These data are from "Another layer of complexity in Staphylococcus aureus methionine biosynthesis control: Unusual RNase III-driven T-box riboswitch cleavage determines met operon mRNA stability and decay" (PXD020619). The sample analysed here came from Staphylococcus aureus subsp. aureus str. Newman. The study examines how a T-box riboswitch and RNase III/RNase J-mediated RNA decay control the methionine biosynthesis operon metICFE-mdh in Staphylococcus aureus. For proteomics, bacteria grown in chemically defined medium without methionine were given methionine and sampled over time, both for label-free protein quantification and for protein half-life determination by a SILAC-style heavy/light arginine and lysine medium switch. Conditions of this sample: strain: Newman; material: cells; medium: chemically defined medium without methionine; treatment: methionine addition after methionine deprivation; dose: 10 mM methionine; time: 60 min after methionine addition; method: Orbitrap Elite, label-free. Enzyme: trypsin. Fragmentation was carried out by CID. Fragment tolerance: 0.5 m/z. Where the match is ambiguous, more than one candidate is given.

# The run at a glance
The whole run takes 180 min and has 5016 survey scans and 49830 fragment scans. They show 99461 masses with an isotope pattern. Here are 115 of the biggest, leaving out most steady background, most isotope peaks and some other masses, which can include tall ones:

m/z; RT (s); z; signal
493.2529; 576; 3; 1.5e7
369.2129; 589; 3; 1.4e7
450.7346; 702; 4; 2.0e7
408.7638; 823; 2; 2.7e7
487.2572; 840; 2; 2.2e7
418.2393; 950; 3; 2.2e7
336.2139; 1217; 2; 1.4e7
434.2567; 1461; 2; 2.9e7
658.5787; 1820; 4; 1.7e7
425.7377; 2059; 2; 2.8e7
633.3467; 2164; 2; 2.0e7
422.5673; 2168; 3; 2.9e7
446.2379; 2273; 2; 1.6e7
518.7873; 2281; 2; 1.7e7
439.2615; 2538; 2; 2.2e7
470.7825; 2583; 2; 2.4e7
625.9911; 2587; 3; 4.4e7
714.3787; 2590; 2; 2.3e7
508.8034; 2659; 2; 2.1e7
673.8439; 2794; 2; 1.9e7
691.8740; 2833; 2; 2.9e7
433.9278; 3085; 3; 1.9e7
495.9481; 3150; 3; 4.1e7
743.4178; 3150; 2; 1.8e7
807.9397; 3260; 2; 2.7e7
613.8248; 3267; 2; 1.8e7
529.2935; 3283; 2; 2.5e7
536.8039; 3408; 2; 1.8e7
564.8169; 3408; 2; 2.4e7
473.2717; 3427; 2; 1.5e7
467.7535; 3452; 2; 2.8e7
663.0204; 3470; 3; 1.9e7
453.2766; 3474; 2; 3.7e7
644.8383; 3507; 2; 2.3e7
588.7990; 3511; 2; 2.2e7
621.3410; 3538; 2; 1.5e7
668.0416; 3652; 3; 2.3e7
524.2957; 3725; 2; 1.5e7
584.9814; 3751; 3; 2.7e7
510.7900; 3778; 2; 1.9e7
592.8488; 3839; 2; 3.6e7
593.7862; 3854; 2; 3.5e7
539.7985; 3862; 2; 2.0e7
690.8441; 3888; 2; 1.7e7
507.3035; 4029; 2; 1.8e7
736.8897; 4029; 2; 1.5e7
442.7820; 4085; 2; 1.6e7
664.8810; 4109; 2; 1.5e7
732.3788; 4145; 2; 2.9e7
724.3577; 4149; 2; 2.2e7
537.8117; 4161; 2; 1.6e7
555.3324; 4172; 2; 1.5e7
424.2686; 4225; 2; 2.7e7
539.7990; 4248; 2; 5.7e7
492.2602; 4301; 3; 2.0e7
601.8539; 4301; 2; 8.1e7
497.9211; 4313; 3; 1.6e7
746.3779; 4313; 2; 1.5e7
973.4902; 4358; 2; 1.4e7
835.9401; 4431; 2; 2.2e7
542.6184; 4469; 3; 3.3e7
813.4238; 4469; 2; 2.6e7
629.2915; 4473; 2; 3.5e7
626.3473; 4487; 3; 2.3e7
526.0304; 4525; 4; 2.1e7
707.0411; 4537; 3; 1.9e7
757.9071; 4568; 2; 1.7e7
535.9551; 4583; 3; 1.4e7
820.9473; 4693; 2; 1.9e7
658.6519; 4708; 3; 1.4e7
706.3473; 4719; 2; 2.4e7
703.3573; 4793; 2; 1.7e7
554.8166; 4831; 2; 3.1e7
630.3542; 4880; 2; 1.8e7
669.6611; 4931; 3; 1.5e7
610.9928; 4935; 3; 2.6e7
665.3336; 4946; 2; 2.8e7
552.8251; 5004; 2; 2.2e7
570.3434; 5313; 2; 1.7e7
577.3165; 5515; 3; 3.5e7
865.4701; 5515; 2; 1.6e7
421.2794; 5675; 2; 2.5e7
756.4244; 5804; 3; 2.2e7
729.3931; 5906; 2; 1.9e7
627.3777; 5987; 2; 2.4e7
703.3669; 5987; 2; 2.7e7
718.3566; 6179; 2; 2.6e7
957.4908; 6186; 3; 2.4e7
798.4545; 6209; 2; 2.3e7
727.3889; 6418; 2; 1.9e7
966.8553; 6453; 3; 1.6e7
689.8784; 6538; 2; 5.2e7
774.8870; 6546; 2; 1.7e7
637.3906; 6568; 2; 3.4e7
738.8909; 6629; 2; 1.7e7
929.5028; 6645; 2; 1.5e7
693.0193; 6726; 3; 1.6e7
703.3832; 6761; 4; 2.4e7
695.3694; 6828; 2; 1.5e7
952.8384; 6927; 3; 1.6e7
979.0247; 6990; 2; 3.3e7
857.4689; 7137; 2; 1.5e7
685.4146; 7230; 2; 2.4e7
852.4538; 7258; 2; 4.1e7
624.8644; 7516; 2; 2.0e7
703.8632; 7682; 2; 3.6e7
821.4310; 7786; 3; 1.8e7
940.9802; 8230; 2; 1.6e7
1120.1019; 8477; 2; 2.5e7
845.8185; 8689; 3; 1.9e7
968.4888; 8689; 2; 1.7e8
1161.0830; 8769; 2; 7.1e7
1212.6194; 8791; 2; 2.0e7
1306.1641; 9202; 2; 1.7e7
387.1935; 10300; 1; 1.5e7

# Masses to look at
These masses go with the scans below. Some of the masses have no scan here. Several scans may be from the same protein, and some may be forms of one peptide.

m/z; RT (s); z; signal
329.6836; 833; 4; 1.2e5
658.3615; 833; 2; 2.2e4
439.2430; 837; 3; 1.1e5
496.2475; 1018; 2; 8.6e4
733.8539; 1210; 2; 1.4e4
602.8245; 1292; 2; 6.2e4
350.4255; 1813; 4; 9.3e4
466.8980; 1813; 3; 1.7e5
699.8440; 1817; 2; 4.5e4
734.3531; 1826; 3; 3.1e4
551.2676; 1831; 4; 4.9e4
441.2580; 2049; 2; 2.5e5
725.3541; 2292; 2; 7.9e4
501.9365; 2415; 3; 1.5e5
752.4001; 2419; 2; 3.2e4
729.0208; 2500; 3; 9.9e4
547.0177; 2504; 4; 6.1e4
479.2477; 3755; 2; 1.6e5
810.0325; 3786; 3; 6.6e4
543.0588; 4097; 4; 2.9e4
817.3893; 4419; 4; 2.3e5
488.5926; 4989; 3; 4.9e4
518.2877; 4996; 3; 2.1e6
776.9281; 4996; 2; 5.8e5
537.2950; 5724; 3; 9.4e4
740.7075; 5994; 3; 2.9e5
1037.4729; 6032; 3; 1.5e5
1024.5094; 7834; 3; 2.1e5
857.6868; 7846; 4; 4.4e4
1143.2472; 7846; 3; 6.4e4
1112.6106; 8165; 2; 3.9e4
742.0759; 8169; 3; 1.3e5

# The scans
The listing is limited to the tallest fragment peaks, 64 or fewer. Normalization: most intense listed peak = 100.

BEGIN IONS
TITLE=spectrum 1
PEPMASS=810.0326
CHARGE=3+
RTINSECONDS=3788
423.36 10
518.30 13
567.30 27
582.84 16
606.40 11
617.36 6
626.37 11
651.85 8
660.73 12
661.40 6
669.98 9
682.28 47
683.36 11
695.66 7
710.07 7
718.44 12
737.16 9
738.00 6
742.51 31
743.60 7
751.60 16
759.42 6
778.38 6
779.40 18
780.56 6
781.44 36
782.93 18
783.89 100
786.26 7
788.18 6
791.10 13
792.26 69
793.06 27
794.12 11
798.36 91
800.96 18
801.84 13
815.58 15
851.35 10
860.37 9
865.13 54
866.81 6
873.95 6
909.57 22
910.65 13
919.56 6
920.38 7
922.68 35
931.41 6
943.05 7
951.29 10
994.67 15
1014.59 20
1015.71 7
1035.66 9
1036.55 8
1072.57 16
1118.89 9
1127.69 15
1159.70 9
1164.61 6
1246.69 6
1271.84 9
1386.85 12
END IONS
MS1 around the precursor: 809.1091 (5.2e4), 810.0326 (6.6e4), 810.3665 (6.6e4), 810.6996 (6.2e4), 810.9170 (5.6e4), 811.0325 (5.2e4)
Assignments: b15-H2O++ at 865.13; y6 at 682.28; y7 at 781.44; b16-H2O++ at 922.68; y5 at 567.30; y8 at 909.57; y14-H2O++ at 800.96; y9 at 1072.57; b10-H2O++ at 582.84; b13-H2O++ at 751.60; b18-H2O++ at 994.67; b20++ at 1127.69; b14-H2O++ at 815.58; y8 13C at 910.65; b5 or b11-H2O++ at 626.37; y6 13C at 683.36; y3 at 423.36; y10 at 1159.70; b12-H2O++ at 669.98; b15++ at 873.95; b10-H2O at 1164.61; b16++ at 931.41; y11 at 1246.69
Peptide: W(ox)ATNHAIQDESSYQVDGSTFR
P(correct): 0.55
Competing matches: WATNH(ox)AIQDESSYQVDGSTFR (prob. 0.20)
The site of the modification is ambiguous.
Protein: Penicillin binding protein 2 (pbpB, A0A0H3KCS5), if the peptide is right

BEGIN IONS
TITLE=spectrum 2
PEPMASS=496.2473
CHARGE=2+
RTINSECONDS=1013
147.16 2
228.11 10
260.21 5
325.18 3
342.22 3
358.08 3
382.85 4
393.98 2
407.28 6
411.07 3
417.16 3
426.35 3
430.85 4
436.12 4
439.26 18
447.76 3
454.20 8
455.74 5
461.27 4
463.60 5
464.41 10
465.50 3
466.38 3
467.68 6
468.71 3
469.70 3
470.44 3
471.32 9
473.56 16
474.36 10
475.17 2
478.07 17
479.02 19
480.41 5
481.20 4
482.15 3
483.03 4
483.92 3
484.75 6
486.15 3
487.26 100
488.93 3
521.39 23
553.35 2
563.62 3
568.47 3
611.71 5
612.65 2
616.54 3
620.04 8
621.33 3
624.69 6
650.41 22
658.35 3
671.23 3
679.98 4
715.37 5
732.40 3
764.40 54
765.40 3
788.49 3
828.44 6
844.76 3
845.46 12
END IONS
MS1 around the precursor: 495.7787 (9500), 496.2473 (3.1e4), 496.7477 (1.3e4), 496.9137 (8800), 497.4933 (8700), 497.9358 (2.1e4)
Assignments: prec-H2O++ at 487.26; y6 at 764.40; y4 at 521.39; y5 at 650.41; y7++ at 439.26; b8 at 845.46; b3 at 228.11; b5 at 471.32; b5-NH3 at 454.20; y3 at 407.28; b8-NH3 at 828.44; y2 at 260.21; b7-NH3 at 715.37; b7 at 732.40; b4 at 342.22; b4-NH3 at 325.18; y6 13C at 765.40; y1 at 147.16
Peptide: GGINENM(ox)IK
P(correct): 0.99
Competing matches: none in contention
Protein: Uncharacterized protein (NWMN_1497, A0A0H3K8F9)

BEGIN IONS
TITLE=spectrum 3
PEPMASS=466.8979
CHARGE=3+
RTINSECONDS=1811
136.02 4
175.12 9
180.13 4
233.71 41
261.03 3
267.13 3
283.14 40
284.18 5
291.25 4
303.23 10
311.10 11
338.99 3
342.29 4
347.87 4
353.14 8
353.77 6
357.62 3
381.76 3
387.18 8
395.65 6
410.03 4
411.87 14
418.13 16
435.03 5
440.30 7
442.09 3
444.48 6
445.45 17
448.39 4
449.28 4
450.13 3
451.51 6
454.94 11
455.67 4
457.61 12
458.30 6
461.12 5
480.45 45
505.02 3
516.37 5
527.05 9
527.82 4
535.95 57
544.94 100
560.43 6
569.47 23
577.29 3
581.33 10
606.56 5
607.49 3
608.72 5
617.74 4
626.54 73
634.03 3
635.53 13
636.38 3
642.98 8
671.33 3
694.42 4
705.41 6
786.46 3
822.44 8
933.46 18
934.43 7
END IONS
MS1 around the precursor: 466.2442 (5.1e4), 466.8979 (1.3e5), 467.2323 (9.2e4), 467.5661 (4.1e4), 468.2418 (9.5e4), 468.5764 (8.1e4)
Assignments: y9++ at 544.94; y10++ at 626.54; y9-H2O++ at 535.95; y8++ at 480.45; y3++ at 233.71; a2 at 283.14; b8 at 933.46; y10+++ at 418.13; y7++ at 411.87; b2 at 311.10; y4 at 581.33; y2 at 303.23; y1 at 175.12; b6++ at 353.14; y7 at 822.44; b8 13C at 934.43; b3 at 440.30; b6 at 705.41; y5++ at 347.87; y5 at 694.42; Y immonium at 136.02; b4 at 577.29
Peptide: FYEHGALDYKR
P(correct): 0.99
Competing matches: none in contention
Protein: Penicillin binding protein 2 (pbpB, A0A0H3KCS5)

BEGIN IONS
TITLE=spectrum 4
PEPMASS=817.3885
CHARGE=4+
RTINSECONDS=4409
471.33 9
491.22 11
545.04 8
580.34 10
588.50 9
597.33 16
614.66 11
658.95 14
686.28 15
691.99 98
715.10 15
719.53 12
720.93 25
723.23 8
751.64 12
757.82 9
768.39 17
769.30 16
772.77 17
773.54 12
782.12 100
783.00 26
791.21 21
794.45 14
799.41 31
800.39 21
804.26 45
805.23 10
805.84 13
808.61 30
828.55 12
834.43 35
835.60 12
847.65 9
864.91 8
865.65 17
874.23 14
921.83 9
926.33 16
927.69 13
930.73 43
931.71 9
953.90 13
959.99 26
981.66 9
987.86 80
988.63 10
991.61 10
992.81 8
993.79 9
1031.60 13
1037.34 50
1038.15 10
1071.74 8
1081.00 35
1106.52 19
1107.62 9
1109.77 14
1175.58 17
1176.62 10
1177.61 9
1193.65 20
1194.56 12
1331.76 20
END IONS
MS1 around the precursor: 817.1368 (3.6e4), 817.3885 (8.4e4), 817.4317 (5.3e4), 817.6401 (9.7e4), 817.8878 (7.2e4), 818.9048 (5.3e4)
Assignments: b15++ at 782.12; b19++ at 987.86; b20++ at 1037.34; y15++ at 804.26; b18++ at 930.73; b21++ at 1081.00; y7 at 834.43; y11 at 1193.65; b26++ at 1331.76; y10 at 1106.52; y11-H2O at 1175.58; y11++ at 597.33; b17++ at 874.23; b22++ at 1109.77; y6 at 719.53; y11 13C at 1194.56; y7 13C at 835.60; y4 at 491.22; y11-H2O 13C at 1176.62; y10 13C at 1107.62; y19++ at 981.66
Peptide: DGEDFKRPSSVSGSIPSIN(deam)VSGSQDNNTTNR
P(correct): 0.75
Competing matches: DGEDFKRPSSVSGSIPSINVSGSQDNNTTNR via the M+1 peak (prob. 0.10)
Protein: Penicillin binding protein 2 (pbpB, A0A0H3KCS5)

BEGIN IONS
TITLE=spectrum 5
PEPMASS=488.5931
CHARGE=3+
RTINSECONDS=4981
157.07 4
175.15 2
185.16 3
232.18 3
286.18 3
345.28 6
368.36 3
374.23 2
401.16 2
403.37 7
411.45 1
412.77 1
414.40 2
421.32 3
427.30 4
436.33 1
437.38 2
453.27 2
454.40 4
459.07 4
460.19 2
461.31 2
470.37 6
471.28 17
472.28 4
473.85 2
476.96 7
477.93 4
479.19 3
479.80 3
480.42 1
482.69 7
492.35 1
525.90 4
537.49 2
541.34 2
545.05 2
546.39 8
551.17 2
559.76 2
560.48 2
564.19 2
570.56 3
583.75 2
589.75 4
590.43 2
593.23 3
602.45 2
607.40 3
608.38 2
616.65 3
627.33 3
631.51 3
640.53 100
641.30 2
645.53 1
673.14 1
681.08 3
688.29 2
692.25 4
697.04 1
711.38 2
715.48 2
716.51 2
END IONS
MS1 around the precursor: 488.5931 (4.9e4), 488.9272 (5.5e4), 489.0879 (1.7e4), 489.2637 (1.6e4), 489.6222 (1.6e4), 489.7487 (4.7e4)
Assignments: y10++ at 640.53; y3 at 345.28; y8++ at 525.90; y5 at 607.40; b2 at 185.16; b3 at 286.18; y2 at 232.18; y6++ at 368.36; b9++ at 560.48; y1 at 175.15; y5 13C at 608.38
Peptide: AITQWEKDFLGR
P(correct): 0.99
Competing matches: none in contention
Protein: Uncharacterized protein (NWMN_0420, A0A0H3K719)

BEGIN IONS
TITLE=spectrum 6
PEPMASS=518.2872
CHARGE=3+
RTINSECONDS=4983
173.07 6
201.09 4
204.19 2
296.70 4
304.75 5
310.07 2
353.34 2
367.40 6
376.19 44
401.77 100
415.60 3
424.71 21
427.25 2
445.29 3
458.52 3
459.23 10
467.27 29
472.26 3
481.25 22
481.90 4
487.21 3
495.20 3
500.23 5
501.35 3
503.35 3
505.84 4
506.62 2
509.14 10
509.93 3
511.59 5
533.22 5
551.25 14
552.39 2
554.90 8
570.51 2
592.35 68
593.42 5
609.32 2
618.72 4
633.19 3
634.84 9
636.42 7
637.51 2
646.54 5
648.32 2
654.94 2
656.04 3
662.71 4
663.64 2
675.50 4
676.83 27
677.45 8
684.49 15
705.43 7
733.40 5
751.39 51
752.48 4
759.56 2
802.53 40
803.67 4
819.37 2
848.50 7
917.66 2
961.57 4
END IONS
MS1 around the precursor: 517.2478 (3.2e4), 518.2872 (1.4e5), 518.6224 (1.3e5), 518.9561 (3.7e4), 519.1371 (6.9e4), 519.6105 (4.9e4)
Assignments: y7++ at 401.77; y5 at 592.35; b7 at 751.39; b7++ at 376.19; y7 at 802.53; y12++ at 676.83; b9++ at 481.25; b8++ at 424.71; y8++ at 459.23; b10++ at 554.90; b8 at 848.50; b6 at 636.42; y6 at 705.43; y5 13C at 593.42; b12++ at 675.50; b7 13C at 752.48; b9 at 961.57; b2 at 201.09; y7 13C at 803.67; y4 at 445.29; y4-H2O at 427.25; y2 at 204.19; b6 13C at 637.51; y8 at 917.66
Peptide: SLAHNIDPIFQIGK
P(correct): 0.99
Competing matches: none in contention
Protein: Uncharacterized protein (NWMN_1497, A0A0H3K8F9)

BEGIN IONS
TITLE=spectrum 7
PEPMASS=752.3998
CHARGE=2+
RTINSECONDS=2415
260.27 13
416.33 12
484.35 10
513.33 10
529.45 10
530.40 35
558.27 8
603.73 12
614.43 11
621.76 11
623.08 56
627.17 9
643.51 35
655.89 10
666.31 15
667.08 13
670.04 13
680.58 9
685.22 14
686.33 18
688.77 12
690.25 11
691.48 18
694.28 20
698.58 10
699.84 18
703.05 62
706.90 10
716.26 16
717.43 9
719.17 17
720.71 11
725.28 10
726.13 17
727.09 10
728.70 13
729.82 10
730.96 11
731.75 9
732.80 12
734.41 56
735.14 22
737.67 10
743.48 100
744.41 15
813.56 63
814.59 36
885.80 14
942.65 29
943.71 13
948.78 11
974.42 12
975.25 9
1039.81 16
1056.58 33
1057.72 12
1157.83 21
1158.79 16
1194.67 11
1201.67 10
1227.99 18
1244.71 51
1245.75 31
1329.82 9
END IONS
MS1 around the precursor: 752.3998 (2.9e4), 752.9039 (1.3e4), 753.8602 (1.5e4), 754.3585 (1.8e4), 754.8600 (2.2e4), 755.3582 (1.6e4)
Assignments: prec-H2O++ at 743.48; y7 at 813.56; y12++ at 703.05; y11++ at 623.08; y11 at 1244.71; y7 13C at 814.59; y4 at 530.40; y5 at 643.51; y9 at 1056.58; y11 13C at 1245.75; y8 at 942.65; y10 at 1157.83; b6 at 691.48; y10 13C at 1158.79; b2 at 260.27; y8 13C at 943.71; y3 at 416.33; b9 at 974.42; y9 13C at 1057.72; y4-NH3 at 513.33; b11 at 1201.67; b9 13C at 975.25; b12 at 1329.82
Peptide: VC(cam)STNEGLLNIKR
P(correct): 0.99
Competing matches: none in contention
Protein: Uncharacterized protein (NWMN_0420, A0A0H3K719)

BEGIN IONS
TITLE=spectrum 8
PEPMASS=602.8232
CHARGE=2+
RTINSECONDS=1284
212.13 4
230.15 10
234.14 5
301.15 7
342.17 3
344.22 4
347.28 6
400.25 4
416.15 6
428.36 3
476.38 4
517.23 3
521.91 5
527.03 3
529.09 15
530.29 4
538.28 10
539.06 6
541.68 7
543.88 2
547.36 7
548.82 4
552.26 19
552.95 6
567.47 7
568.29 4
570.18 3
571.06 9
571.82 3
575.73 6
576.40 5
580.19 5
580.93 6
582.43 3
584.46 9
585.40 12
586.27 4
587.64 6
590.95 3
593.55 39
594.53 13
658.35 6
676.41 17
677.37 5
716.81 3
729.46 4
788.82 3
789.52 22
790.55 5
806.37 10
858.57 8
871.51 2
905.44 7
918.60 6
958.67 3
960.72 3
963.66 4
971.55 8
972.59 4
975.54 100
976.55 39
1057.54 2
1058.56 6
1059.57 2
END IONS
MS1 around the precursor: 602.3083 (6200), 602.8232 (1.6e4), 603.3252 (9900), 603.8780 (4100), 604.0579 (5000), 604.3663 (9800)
Assignments: y9 at 975.54; prec-H2O++ at 593.55; y9 13C at 976.55; y7 at 789.52; y10++ at 552.26; y6 at 676.41; b2 at 230.15; b8 at 858.57; b9 at 971.55; y5 at 547.36; y8 at 918.60; b10 at 1058.56; y3 at 347.28; y6 13C at 677.37; y7 13C at 790.55; y2 at 234.14; b7 at 729.46; b9 13C at 972.59; y4 at 476.38; b2-H2O at 212.13; b10 13C at 1059.57
Peptide: TKGEIEAEISK
P(correct): 0.99
Competing matches: none in contention
Protein: Uncharacterized protein (NWMN_0420, A0A0H3K719)

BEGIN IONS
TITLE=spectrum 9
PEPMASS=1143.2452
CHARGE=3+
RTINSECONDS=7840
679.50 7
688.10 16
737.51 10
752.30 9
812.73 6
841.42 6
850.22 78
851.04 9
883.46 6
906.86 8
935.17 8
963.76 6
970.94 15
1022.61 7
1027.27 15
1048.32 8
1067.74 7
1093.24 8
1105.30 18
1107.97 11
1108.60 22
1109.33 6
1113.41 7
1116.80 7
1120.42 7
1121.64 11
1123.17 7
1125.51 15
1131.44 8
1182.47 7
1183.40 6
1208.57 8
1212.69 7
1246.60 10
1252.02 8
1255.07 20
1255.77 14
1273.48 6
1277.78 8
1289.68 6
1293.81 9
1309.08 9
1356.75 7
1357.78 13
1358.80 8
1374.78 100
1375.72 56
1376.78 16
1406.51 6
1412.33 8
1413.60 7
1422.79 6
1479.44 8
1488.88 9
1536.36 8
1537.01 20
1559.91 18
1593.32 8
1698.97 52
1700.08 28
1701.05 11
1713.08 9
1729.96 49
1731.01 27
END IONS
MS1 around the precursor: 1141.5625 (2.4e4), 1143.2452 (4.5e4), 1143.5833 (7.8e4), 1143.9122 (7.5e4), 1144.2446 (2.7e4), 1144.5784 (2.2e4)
Assignments: y11 at 1374.78; y14++ at 850.22; y14 at 1698.97; b16 at 1729.96; y14 13C at 1700.08; b16 13C at 1731.01; y19++ at 1108.60; b14 at 1559.91; y29+++ at 1105.30; y11++ at 688.10; y17++ at 970.94; y18++ at 1027.27; b12-H2O at 1357.78; y12++ at 737.51; y23++ at 1309.08; b13 at 1488.88; y16++ at 935.17; y15++ at 906.86; b12-H2O 13C at 1358.80; y10 at 1277.78; y27++ at 1536.36; y21++ at 1208.57; b11 at 1212.69; b8 at 883.46; y22++ at 1273.48
Peptide: DLKDLNLAEEAYLAGLPQVPNNYNIYDHPK
P(correct): 0.90
Competing matches: none in contention
Protein: Penicillin binding protein 2 (pbpB, A0A0H3KCS5)

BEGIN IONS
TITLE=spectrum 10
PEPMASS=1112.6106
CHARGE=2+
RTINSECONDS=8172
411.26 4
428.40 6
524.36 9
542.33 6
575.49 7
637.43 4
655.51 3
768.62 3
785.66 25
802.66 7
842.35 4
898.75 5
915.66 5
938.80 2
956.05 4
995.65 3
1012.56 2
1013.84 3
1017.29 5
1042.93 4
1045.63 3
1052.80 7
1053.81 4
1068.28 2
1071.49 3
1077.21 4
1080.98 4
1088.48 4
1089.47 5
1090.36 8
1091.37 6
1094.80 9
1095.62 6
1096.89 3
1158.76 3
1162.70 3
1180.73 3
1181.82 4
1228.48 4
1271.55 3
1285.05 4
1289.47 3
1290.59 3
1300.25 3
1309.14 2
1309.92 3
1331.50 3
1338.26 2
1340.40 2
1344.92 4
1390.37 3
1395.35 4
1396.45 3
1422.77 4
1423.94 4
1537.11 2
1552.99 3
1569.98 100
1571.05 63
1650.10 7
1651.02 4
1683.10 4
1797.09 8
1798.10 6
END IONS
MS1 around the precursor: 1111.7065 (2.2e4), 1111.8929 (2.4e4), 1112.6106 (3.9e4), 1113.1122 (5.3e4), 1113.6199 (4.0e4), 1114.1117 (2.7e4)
Assignments: y13 at 1569.98; y13 13C at 1571.05; y13++ or y7-NH3 at 785.66; b5-H2O at 524.36; b15 at 1797.09; y9 at 1052.80; y5 at 575.49; y7 at 802.66; b14 at 1650.10; b5 at 542.33; b15 13C at 1798.10; y4 at 428.40; y8 at 915.66; y14 at 1683.10; b12 at 1422.77; y9 13C at 1053.81; b12 13C at 1423.94; b14 13C at 1651.02; b11 at 1309.92; y10 at 1180.73; y13-NH3 at 1552.99; b6 at 655.51
Peptide: TVIDLIPEYQHLNIFPVGR
P(correct): 0.99
Competing matches: none in contention
Protein: Pseudouridine synthase (NWMN_1646, A0A0H3K917)

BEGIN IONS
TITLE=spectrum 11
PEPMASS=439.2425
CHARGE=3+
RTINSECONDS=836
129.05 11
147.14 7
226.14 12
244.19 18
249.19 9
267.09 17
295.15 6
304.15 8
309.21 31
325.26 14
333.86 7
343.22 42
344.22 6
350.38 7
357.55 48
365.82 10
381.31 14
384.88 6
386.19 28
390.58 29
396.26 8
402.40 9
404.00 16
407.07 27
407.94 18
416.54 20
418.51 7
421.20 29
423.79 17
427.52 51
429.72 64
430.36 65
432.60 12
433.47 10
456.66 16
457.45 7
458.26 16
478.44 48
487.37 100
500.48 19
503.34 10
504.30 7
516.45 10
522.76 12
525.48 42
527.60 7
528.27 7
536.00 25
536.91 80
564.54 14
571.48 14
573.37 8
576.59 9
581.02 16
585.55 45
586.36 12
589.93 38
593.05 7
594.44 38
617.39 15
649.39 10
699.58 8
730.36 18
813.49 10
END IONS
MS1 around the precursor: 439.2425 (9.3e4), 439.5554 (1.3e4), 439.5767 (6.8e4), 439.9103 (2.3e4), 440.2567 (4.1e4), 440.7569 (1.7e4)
Assignments: b8++ at 487.37; b9++ at 536.91; b7++ at 429.72; b8-H2O++ at 478.44; b10++ at 585.55; y3 at 343.22; y9++ at 525.48; y10++ at 589.93; b5++ at 309.21; b3-H2O at 386.19; b6 at 730.36; y2 at 244.19; b2 at 267.09; y4 at 458.26; b3 at 404.00; y8++ at 456.66; b5 at 617.39; y3-H2O or b8+++ at 325.26; y2-H2O at 226.14; y1-H2O at 129.05; b4 at 503.34; b6++ at 365.82; y7 at 813.49; b2-H2O at 249.19; y6 at 699.58; y1 at 147.14; y6++ at 350.38
Peptide: HEHVNLKDVPK
P(correct): 0.99
Competing matches: none in contention
Protein: Penicillin binding protein 2 (pbpB, A0A0H3KCS5)

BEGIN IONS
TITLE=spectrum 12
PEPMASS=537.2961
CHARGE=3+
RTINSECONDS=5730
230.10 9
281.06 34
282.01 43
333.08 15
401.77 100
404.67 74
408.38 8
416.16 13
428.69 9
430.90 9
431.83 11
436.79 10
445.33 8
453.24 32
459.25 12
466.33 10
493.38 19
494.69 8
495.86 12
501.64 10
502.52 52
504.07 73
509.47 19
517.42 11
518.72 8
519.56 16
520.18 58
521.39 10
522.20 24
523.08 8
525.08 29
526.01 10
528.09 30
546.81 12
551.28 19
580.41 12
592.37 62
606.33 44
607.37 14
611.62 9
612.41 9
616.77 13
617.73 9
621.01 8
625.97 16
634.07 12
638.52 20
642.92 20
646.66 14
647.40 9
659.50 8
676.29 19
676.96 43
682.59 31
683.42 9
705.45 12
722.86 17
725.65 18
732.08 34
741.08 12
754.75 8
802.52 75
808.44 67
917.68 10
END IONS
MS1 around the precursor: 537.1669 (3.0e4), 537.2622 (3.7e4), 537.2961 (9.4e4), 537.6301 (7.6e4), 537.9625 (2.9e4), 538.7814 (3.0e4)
Compared with scan 6, this peptide measures about 57.03 Da heavier. Shared peaks include scan 6's y4, y5, y6, y7, y7++, y8, y8++ and y12++. Moved by the same mass, divided by the ion's charge: that scan's b7 to 808.44, b7++ to 404.67, b8++ to 453.24.
Assignments: y7++ at 401.77; y7 at 802.52; b7++ at 404.67; b7 at 808.44; y5 at 592.37; y12++ at 676.96; b8++ at 453.24; y6 at 705.45; b5 at 580.41; y8++ at 459.25; y8 at 917.68; b4 at 466.33; a2 at 230.10; b11++ at 647.40; y4 at 445.33
Peptide: (cam)-SLAHNIDPIFQIGK
P(correct): 0.65
Competing matches: none in contention
Protein: Uncharacterized protein (NWMN_1497, A0A0H3K8F9), if the peptide is right

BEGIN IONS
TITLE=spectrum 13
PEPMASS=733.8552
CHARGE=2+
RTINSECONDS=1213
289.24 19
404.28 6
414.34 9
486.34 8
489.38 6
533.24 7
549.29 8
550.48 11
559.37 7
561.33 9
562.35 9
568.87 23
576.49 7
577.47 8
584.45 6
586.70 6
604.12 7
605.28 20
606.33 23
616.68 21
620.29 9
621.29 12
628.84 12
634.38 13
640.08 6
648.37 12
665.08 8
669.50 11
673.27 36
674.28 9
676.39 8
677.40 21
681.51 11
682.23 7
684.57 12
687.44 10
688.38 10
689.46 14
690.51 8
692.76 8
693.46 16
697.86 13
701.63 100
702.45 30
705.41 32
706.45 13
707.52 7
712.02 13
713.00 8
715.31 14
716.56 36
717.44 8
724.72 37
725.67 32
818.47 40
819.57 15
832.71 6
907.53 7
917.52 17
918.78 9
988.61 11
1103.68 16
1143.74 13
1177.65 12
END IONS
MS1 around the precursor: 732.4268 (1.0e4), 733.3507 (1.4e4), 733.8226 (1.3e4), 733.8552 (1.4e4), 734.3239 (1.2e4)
Assignments: y7 at 818.47; prec-H2O++ at 724.72; y6 at 705.41; y11++ at 616.68; y2 at 289.24; y8 at 917.52; y10 at 1103.68; y7 13C at 819.57; y5 at 634.38; y6 13C at 706.45; b6 at 648.37; b11 at 1177.65; y9 at 988.61; b5 at 549.29; y4 at 533.24; y3 at 404.28
Peptide: SM(ox)KDAVLATEDNR via the M+1 peak
P(correct): 0.99
Competing matches: none in contention
Protein: Penicillin binding protein 2 (pbpB, A0A0H3KCS5)

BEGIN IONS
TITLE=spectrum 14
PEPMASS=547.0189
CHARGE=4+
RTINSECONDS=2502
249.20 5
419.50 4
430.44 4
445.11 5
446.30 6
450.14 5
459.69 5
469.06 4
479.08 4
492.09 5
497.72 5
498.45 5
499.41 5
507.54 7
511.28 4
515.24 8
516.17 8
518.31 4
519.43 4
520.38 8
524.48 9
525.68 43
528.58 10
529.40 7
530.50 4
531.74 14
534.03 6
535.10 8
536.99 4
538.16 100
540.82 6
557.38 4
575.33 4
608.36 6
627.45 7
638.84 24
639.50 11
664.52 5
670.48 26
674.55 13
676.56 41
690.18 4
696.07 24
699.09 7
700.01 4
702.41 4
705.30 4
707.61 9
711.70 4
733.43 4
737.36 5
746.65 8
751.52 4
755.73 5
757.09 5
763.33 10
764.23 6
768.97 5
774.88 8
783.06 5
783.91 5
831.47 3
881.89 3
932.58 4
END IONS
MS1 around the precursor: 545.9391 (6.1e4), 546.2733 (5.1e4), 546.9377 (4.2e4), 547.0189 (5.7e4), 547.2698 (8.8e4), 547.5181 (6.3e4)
Assignments: y7 at 676.56; y13++ at 638.84; y14++ at 674.55; y8 at 763.33; y5 at 520.38; y8 13C at 764.23; b7 at 751.52
Peptide: GTFKPYGSAYGHGVSGVNMGAK
P(correct): 0.99
Competing matches: none in contention
Protein: Penicillin binding protein 2 (pbpB, A0A0H3KCS5)

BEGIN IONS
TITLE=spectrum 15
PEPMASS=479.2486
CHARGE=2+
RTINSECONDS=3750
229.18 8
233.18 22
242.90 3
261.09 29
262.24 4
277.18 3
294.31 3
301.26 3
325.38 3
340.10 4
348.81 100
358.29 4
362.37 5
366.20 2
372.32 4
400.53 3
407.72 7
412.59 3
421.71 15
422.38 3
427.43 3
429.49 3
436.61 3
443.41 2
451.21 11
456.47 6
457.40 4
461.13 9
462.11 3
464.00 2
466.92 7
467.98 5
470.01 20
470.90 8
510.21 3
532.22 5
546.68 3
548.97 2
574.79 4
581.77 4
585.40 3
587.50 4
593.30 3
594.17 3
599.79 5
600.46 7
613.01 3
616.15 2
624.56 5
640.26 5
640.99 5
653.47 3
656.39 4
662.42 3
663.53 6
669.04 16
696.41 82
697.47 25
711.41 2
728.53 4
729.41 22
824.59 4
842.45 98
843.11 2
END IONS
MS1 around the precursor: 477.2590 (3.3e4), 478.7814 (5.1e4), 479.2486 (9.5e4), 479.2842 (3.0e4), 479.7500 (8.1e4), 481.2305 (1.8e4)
Assignments: y7 at 842.45; b6 at 729.41; y7++ or b7++ at 421.71; y2 at 229.18; y6 at 728.53
Peptide: DNKEIELP
P(correct): 0.85
Competing matches: NDKEIELP (prob. 0.15)
The peaks leave doubt about the order of one residue pair.
Protein: Uncharacterized protein (NWMN_1497, A0A0H3K8F9)

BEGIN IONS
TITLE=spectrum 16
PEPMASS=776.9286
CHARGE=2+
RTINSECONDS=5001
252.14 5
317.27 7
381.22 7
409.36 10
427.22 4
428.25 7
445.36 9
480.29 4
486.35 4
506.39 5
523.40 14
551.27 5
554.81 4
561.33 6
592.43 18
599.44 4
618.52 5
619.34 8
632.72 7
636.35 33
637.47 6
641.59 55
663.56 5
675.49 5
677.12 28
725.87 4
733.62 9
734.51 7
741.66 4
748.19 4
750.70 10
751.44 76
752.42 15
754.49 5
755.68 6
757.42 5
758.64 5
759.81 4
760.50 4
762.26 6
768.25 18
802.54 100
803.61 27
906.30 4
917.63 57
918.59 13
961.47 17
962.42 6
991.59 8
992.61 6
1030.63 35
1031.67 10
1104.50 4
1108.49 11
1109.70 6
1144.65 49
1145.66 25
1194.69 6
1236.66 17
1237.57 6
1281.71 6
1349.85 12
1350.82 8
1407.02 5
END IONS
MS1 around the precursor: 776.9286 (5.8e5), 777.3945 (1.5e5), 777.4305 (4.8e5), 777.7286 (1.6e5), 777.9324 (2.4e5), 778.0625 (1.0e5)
The same neutral mass as scan 6, at another charge and at about the same time. The peaks in common include that scan's b6, b7, b9, y4, y5, y7, y8 and y12++.
Assignments: y7 at 802.54; b7 at 751.44; y8 at 917.63; y11++ at 641.59; y10 at 1144.65; y9 at 1030.63; b6 at 636.35; y12++ at 677.12; y7 13C at 803.61; y10 13C at 1145.66; prec-H2O++ at 768.25; y5 at 592.43; b9 at 961.47; b11 at 1236.66; b7 13C at 752.42; b5 at 523.40; y8 13C at 918.59; b12 at 1349.85; b10 at 1108.49; b4 at 409.36; y9 13C at 1031.67; y4 at 445.36; y13++ at 733.62; b12 13C at 1350.82; b6-NH3 at 619.34; a4 at 381.22; y4-NH3 at 428.25; y3 at 317.27; b6 13C at 637.47; b9 13C at 962.42; y11 at 1281.71; b11 13C at 1237.57; b6-H2O at 618.52; b5-NH3 at 506.39; y4-H2O at 427.22
Peptide: SLAHNIDPIFQIGK
P(correct): 0.99
Competing matches: none in contention
Protein: Uncharacterized protein (NWMN_1497, A0A0H3K8F9)

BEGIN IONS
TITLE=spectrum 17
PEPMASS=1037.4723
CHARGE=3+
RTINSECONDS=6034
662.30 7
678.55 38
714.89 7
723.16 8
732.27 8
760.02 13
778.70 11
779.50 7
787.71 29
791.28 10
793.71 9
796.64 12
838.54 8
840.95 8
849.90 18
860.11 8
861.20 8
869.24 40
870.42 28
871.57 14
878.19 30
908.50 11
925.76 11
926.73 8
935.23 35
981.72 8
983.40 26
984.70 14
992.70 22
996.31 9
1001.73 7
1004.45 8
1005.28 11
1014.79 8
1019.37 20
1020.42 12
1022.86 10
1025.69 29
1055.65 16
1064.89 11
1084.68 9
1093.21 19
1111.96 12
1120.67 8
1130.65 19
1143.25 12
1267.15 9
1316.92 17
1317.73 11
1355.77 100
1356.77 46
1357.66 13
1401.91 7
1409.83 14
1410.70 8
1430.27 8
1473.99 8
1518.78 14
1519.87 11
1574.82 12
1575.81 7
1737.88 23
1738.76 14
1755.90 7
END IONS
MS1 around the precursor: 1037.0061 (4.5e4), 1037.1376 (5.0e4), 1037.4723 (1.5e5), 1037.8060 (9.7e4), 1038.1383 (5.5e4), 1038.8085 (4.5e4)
Assignments: y11 at 1355.77; y11 13C at 1356.77; b15-H2O++ at 869.24; y11++ at 678.55; y8 at 983.40; y9 at 1130.65; b18-H2O++ at 1055.65; y12 at 1518.78; y12++ at 760.02; y19++ at 1143.25; y12 13C at 1519.87; b8-NH3 at 908.50; b18++ or y17++ at 1064.89; b21++ at 1267.15; b24-H2O++ at 1430.27; b13++ at 732.27; b15 at 1755.90; b6-NH3 at 662.30
Peptide: QYGENSFVGHSQ(deam)QEYPQFLYENVMSK
P(correct): 0.45
Competing matches: QYGENSFVGHSQQ(deam)EYPQFLYENVMSK (prob. 0.40); QYGENSFVGHSQQEYPQFLYENVMSK via the M+1 peak (prob. 0.05)
Protein: Penicillin binding protein 2 (pbpB, A0A0H3KCS5)

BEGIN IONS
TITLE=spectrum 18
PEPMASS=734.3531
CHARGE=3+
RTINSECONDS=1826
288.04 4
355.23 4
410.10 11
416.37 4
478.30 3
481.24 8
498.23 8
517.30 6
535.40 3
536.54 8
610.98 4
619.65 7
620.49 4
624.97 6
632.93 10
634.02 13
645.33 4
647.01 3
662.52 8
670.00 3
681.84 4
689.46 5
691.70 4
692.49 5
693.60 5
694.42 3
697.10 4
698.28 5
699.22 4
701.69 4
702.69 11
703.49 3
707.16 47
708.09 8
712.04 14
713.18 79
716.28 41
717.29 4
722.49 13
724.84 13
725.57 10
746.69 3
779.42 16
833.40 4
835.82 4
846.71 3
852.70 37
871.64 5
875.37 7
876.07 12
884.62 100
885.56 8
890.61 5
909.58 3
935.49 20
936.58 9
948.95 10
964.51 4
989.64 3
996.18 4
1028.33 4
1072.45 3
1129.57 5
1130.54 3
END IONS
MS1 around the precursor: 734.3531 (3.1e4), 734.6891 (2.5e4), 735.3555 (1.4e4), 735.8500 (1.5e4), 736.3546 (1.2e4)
Compared with scan 14, this peptide measures about 15.99 Da heavier. Moved by the same mass, divided by the ion's charge: scan 14's y7 to 692.49, y8 to 779.42, y13++ to 647.01.
Assignments: y18++ at 884.62; y10 at 935.49; y8 at 779.42; b14++ at 712.04; b12++ at 634.02; y19++ at 948.95; y19+++ at 632.93; y10 13C at 936.58; b13++ at 662.52; b18++ at 890.61; y7 at 692.49; b17++ at 833.40; b9 at 909.58; y13++ at 647.01
Peptide: GTFKPYGSAYGHGVSGVNM(ox)GAK
P(correct): 0.99
Competing matches: none in contention
Protein: Penicillin binding protein 2 (pbpB, A0A0H3KCS5)

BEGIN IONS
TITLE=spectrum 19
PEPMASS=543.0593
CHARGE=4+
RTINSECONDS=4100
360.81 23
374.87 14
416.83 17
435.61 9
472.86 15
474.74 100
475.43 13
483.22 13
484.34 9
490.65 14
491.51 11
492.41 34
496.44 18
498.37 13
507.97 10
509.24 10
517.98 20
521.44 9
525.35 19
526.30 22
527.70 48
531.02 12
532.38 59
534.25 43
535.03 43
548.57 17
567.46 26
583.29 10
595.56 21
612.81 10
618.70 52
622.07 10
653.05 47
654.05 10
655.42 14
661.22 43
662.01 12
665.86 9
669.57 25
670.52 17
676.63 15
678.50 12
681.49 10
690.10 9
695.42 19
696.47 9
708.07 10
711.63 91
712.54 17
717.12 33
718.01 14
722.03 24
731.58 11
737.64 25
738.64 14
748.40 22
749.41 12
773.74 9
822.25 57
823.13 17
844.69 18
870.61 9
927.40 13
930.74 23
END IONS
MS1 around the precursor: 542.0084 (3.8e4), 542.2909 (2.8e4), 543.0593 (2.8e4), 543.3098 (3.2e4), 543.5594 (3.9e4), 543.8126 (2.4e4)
Assignments: y14++ at 822.25; y16+++ at 618.70; y11++ at 653.05; y12++ at 717.12; y5 at 567.46; b12++ at 669.57; b7 at 737.64; b17++ at 930.74; y10++ at 595.56; y6 at 695.42; b7 13C at 738.64; y16++ at 927.40; y13++ at 773.74; y6 13C at 696.47
Peptide: TSKPIPLKDLMLHQSGLYK
P(correct): 0.99
Competing matches: none in contention
Protein: Teichoic acid D-alanine hydrolase (fmtA, O50608)

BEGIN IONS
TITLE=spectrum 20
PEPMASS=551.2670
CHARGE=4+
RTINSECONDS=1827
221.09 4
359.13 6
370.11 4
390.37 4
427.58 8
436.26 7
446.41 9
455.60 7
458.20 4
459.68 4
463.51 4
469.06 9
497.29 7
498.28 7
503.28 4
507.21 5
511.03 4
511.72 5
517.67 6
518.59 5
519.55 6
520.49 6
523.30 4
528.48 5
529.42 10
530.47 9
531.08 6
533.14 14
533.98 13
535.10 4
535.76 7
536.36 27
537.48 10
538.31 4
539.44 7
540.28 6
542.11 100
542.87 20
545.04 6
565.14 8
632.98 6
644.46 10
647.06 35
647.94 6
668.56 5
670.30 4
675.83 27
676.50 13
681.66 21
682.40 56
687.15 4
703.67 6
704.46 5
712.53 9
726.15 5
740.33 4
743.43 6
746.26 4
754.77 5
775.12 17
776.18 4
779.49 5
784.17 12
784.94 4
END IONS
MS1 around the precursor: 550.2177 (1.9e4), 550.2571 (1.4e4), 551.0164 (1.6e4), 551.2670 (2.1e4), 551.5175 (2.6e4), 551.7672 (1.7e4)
Assignments: y14++ at 682.40; y13++ at 647.06; y5 at 536.36; b16-H2O++ at 775.12; b16++ at 784.17; y5 13C at 537.48; y12++ or b11++ at 565.14; y8 at 779.49
Peptide: GTFKPYGSAYGHGVSGVNM(ox)GAK via the M+1 peak
P(correct): 0.95
Competing matches: none in contention
Protein: Penicillin binding protein 2 (pbpB, A0A0H3KCS5)

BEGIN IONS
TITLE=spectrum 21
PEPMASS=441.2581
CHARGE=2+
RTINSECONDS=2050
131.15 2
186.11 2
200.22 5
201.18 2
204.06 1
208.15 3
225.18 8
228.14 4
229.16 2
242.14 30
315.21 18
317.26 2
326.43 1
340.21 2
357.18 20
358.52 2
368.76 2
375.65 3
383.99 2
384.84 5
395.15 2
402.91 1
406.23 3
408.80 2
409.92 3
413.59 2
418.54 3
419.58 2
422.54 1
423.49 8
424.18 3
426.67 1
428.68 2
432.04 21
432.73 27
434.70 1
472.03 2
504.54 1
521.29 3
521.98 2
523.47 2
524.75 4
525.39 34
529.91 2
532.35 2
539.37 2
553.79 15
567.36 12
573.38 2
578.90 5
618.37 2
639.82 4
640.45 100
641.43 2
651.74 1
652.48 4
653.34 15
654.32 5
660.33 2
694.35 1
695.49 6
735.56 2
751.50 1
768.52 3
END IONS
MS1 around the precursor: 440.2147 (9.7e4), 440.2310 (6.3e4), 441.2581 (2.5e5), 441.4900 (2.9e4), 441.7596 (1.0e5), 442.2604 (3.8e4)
Assignments: y6 at 640.45; y5 at 525.39; b2 at 242.14; b3 at 357.18; y3 at 315.21; b5 at 567.36; b2-NH3 at 225.18; y7++ at 384.84; y2-H2O at 200.22; y7 at 768.52; b3-NH3 at 340.21; b7 at 735.56; y6 13C at 641.43
Peptide: LQDPIPAK
P(correct): 0.99
Competing matches: none in contention
Protein: Penicillin binding protein 2 (pbpB, A0A0H3KCS5)

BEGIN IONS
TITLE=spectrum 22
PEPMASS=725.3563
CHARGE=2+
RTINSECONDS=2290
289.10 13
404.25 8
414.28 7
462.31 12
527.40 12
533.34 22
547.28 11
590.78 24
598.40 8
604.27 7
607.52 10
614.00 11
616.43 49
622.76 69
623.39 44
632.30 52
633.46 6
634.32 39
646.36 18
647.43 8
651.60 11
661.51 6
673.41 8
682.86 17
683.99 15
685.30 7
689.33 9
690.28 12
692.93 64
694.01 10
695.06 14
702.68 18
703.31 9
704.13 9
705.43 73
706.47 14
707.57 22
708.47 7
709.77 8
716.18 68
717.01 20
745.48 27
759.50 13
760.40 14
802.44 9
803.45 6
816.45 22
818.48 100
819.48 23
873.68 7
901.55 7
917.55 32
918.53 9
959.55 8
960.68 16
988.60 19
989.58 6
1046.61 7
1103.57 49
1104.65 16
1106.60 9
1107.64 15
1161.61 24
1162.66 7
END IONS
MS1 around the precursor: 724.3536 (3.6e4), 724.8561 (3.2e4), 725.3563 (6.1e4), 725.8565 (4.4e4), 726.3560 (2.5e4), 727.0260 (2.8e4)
Assignments: y7 at 818.48; y6 at 705.43; prec-H2O++ at 716.18; b6 at 632.30; y11++ at 616.43; y10 at 1103.57; y5 at 634.32; y8 at 917.55; b7 at 745.48; b11 at 1161.61; y7 13C at 819.48; b8 at 816.45; y4 or b5 at 533.34; y9 at 988.60; y10 13C at 1104.65; y6 13C at 706.47; y2 at 289.10; b4 at 462.31; y8 13C at 918.53; y3 at 404.25; b11 13C at 1162.66; b10 at 1046.61; y9 13C at 989.58; b6 13C at 633.46
Peptide: SMKDAVLATEDNR
P(correct): 0.99
Competing matches: none in contention
Protein: Penicillin binding protein 2 (pbpB, A0A0H3KCS5)

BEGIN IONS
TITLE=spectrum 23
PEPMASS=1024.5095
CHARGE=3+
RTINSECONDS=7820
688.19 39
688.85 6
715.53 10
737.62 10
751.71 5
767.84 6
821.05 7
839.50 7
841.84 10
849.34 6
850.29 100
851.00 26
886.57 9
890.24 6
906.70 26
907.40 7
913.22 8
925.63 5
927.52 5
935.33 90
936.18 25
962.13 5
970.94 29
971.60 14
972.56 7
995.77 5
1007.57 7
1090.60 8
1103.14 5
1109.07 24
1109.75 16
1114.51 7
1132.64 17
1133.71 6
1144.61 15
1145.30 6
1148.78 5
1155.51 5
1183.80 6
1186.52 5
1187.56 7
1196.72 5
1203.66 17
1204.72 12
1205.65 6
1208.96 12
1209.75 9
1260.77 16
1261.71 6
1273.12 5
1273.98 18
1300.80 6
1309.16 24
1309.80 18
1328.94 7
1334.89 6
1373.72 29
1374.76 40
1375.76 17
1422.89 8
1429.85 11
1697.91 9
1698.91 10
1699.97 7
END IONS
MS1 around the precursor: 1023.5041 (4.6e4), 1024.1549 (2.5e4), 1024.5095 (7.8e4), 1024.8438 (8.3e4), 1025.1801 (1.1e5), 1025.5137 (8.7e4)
Compared with scan 9, the neutral mass is about 356.21 Da lighter. The peaks in common include scan 9's y11++, y12++, y14++, y15++, y16++, y17++, y21++ and y22++. Shifted by that mass: scan 9's b13 to 1132.64 (b10 here), b14 to 1203.66 (b11 here), b16 to 1373.72 (b13 here).
Assignments: y14++ at 850.29; y16++ at 935.33; y11 at 1374.76; y11++ at 688.19; y17++ at 970.94; b13 at 1373.72; y15++ at 906.70; y11 13C at 1375.76; b11 at 1203.66; b10 at 1132.64; b12 at 1260.77; y21++ at 1208.96; b11 13C at 1204.72; y12++ at 737.62; b16 at 1697.91; y7 at 886.57; b8-NH3 at 839.50; b10 13C at 1133.71; b12 13C at 1261.71; y22++ at 1273.12
Peptide: DLNLAEEAYLAGLPQVPNNYNIYDHPK
P(correct): 0.90
Competing matches: none in contention
Protein: Penicillin binding protein 2 (pbpB, A0A0H3KCS5)

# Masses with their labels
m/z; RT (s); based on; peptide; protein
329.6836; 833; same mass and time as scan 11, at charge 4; HEHVNLKDVPK; pbpB
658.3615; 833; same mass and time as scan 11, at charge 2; HEHVNLKDVPK; pbpB
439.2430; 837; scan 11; HEHVNLKDVPK; pbpB
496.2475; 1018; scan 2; GGINENM(ox)IK; Uncharacterized protein (A0A0H3K8F9)
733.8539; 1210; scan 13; SM(ox)KDAVLATEDNR via the M+1 peak; pbpB
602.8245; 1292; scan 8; TKGEIEAEISK; Uncharacterized protein (A0A0H3K719)
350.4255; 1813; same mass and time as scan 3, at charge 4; FYEHGALDYKR; pbpB
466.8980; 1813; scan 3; FYEHGALDYKR; pbpB
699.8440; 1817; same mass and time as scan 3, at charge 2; FYEHGALDYKR; pbpB
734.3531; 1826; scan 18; GTFKPYGSAYGHGVSGVNM(ox)GAK; pbpB
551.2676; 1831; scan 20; GTFKPYGSAYGHGVSGVNM(ox)GAK via the M+1 peak; pbpB
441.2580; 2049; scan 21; LQDPIPAK; pbpB
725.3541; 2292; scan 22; SMKDAVLATEDNR; pbpB
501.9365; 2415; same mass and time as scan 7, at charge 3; VC(cam)STNEGLLNIKR; Uncharacterized protein (A0A0H3K719)
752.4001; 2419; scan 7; VC(cam)STNEGLLNIKR; Uncharacterized protein (A0A0H3K719)
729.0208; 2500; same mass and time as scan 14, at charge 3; GTFKPYGSAYGHGVSGVNMGAK; pbpB
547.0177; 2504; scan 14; GTFKPYGSAYGHGVSGVNMGAK; pbpB
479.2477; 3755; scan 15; DNKEIELP; Uncharacterized protein (A0A0H3K8F9)
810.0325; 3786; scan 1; W(ox)ATNHAIQDESSYQVDGSTFR (uncertain); pbpB, if the peptide is right
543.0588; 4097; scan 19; TSKPIPLKDLMLHQSGLYK; fmtA
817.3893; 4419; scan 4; DGEDFKRPSSVSGSIPSIN(deam)VSGSQDNNTTNR (modification uncertain); pbpB
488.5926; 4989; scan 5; AITQWEKDFLGR; Uncharacterized protein (A0A0H3K719)
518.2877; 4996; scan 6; SLAHNIDPIFQIGK; Uncharacterized protein (A0A0H3K8F9)
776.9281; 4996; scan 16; SLAHNIDPIFQIGK; Uncharacterized protein (A0A0H3K8F9)
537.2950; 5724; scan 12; (cam)-SLAHNIDPIFQIGK (uncertain); Uncharacterized protein (A0A0H3K8F9), if the peptide is right
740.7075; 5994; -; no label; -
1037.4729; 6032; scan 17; QYGENSFVGHSQ(deam)QEYPQFLYENVMSK (modification uncertain); pbpB
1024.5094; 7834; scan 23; DLNLAEEAYLAGLPQVPNNYNIYDHPK; pbpB
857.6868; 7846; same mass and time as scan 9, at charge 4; DLKDLNLAEEAYLAGLPQVPNNYNIYDHPK; pbpB
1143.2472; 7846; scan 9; DLKDLNLAEEAYLAGLPQVPNNYNIYDHPK; pbpB
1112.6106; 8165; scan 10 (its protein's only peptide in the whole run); TVIDLIPEYQHLNIFPVGR; Pseudouridine synthase (A0A0H3K917) (rests on one peptide)
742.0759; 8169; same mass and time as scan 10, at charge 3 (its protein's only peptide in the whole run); TVIDLIPEYQHLNIFPVGR; Pseudouridine synthase (A0A0H3K917) (rests on one peptide)

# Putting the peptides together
- Scans 2, 6, 15 and 16: 3 peptides of Uncharacterized protein (NWMN_1497, A0A0H3K8F9). These scans cover residues 12-34 and 89-96 of its 96 residues. Scan 12 may belong here too.
- Scans 3, 4, 9, 11, 13, 14, 17, 18, 20, 21, 22 and 23: 9 peptides of Penicillin binding protein 2 (pbpB, A0A0H3KCS5). These scans cover residues 69-76, 94-128, 215-244, 562-583, 629-654 and 659-689 of its 727 residues. Scan 1 may belong here too.
- Scans 5, 7 and 8: 3 peptides of Uncharacterized protein (NWMN_0420, A0A0H3K719). These scans cover residues 4-26 and 55-67 of its 120 residues.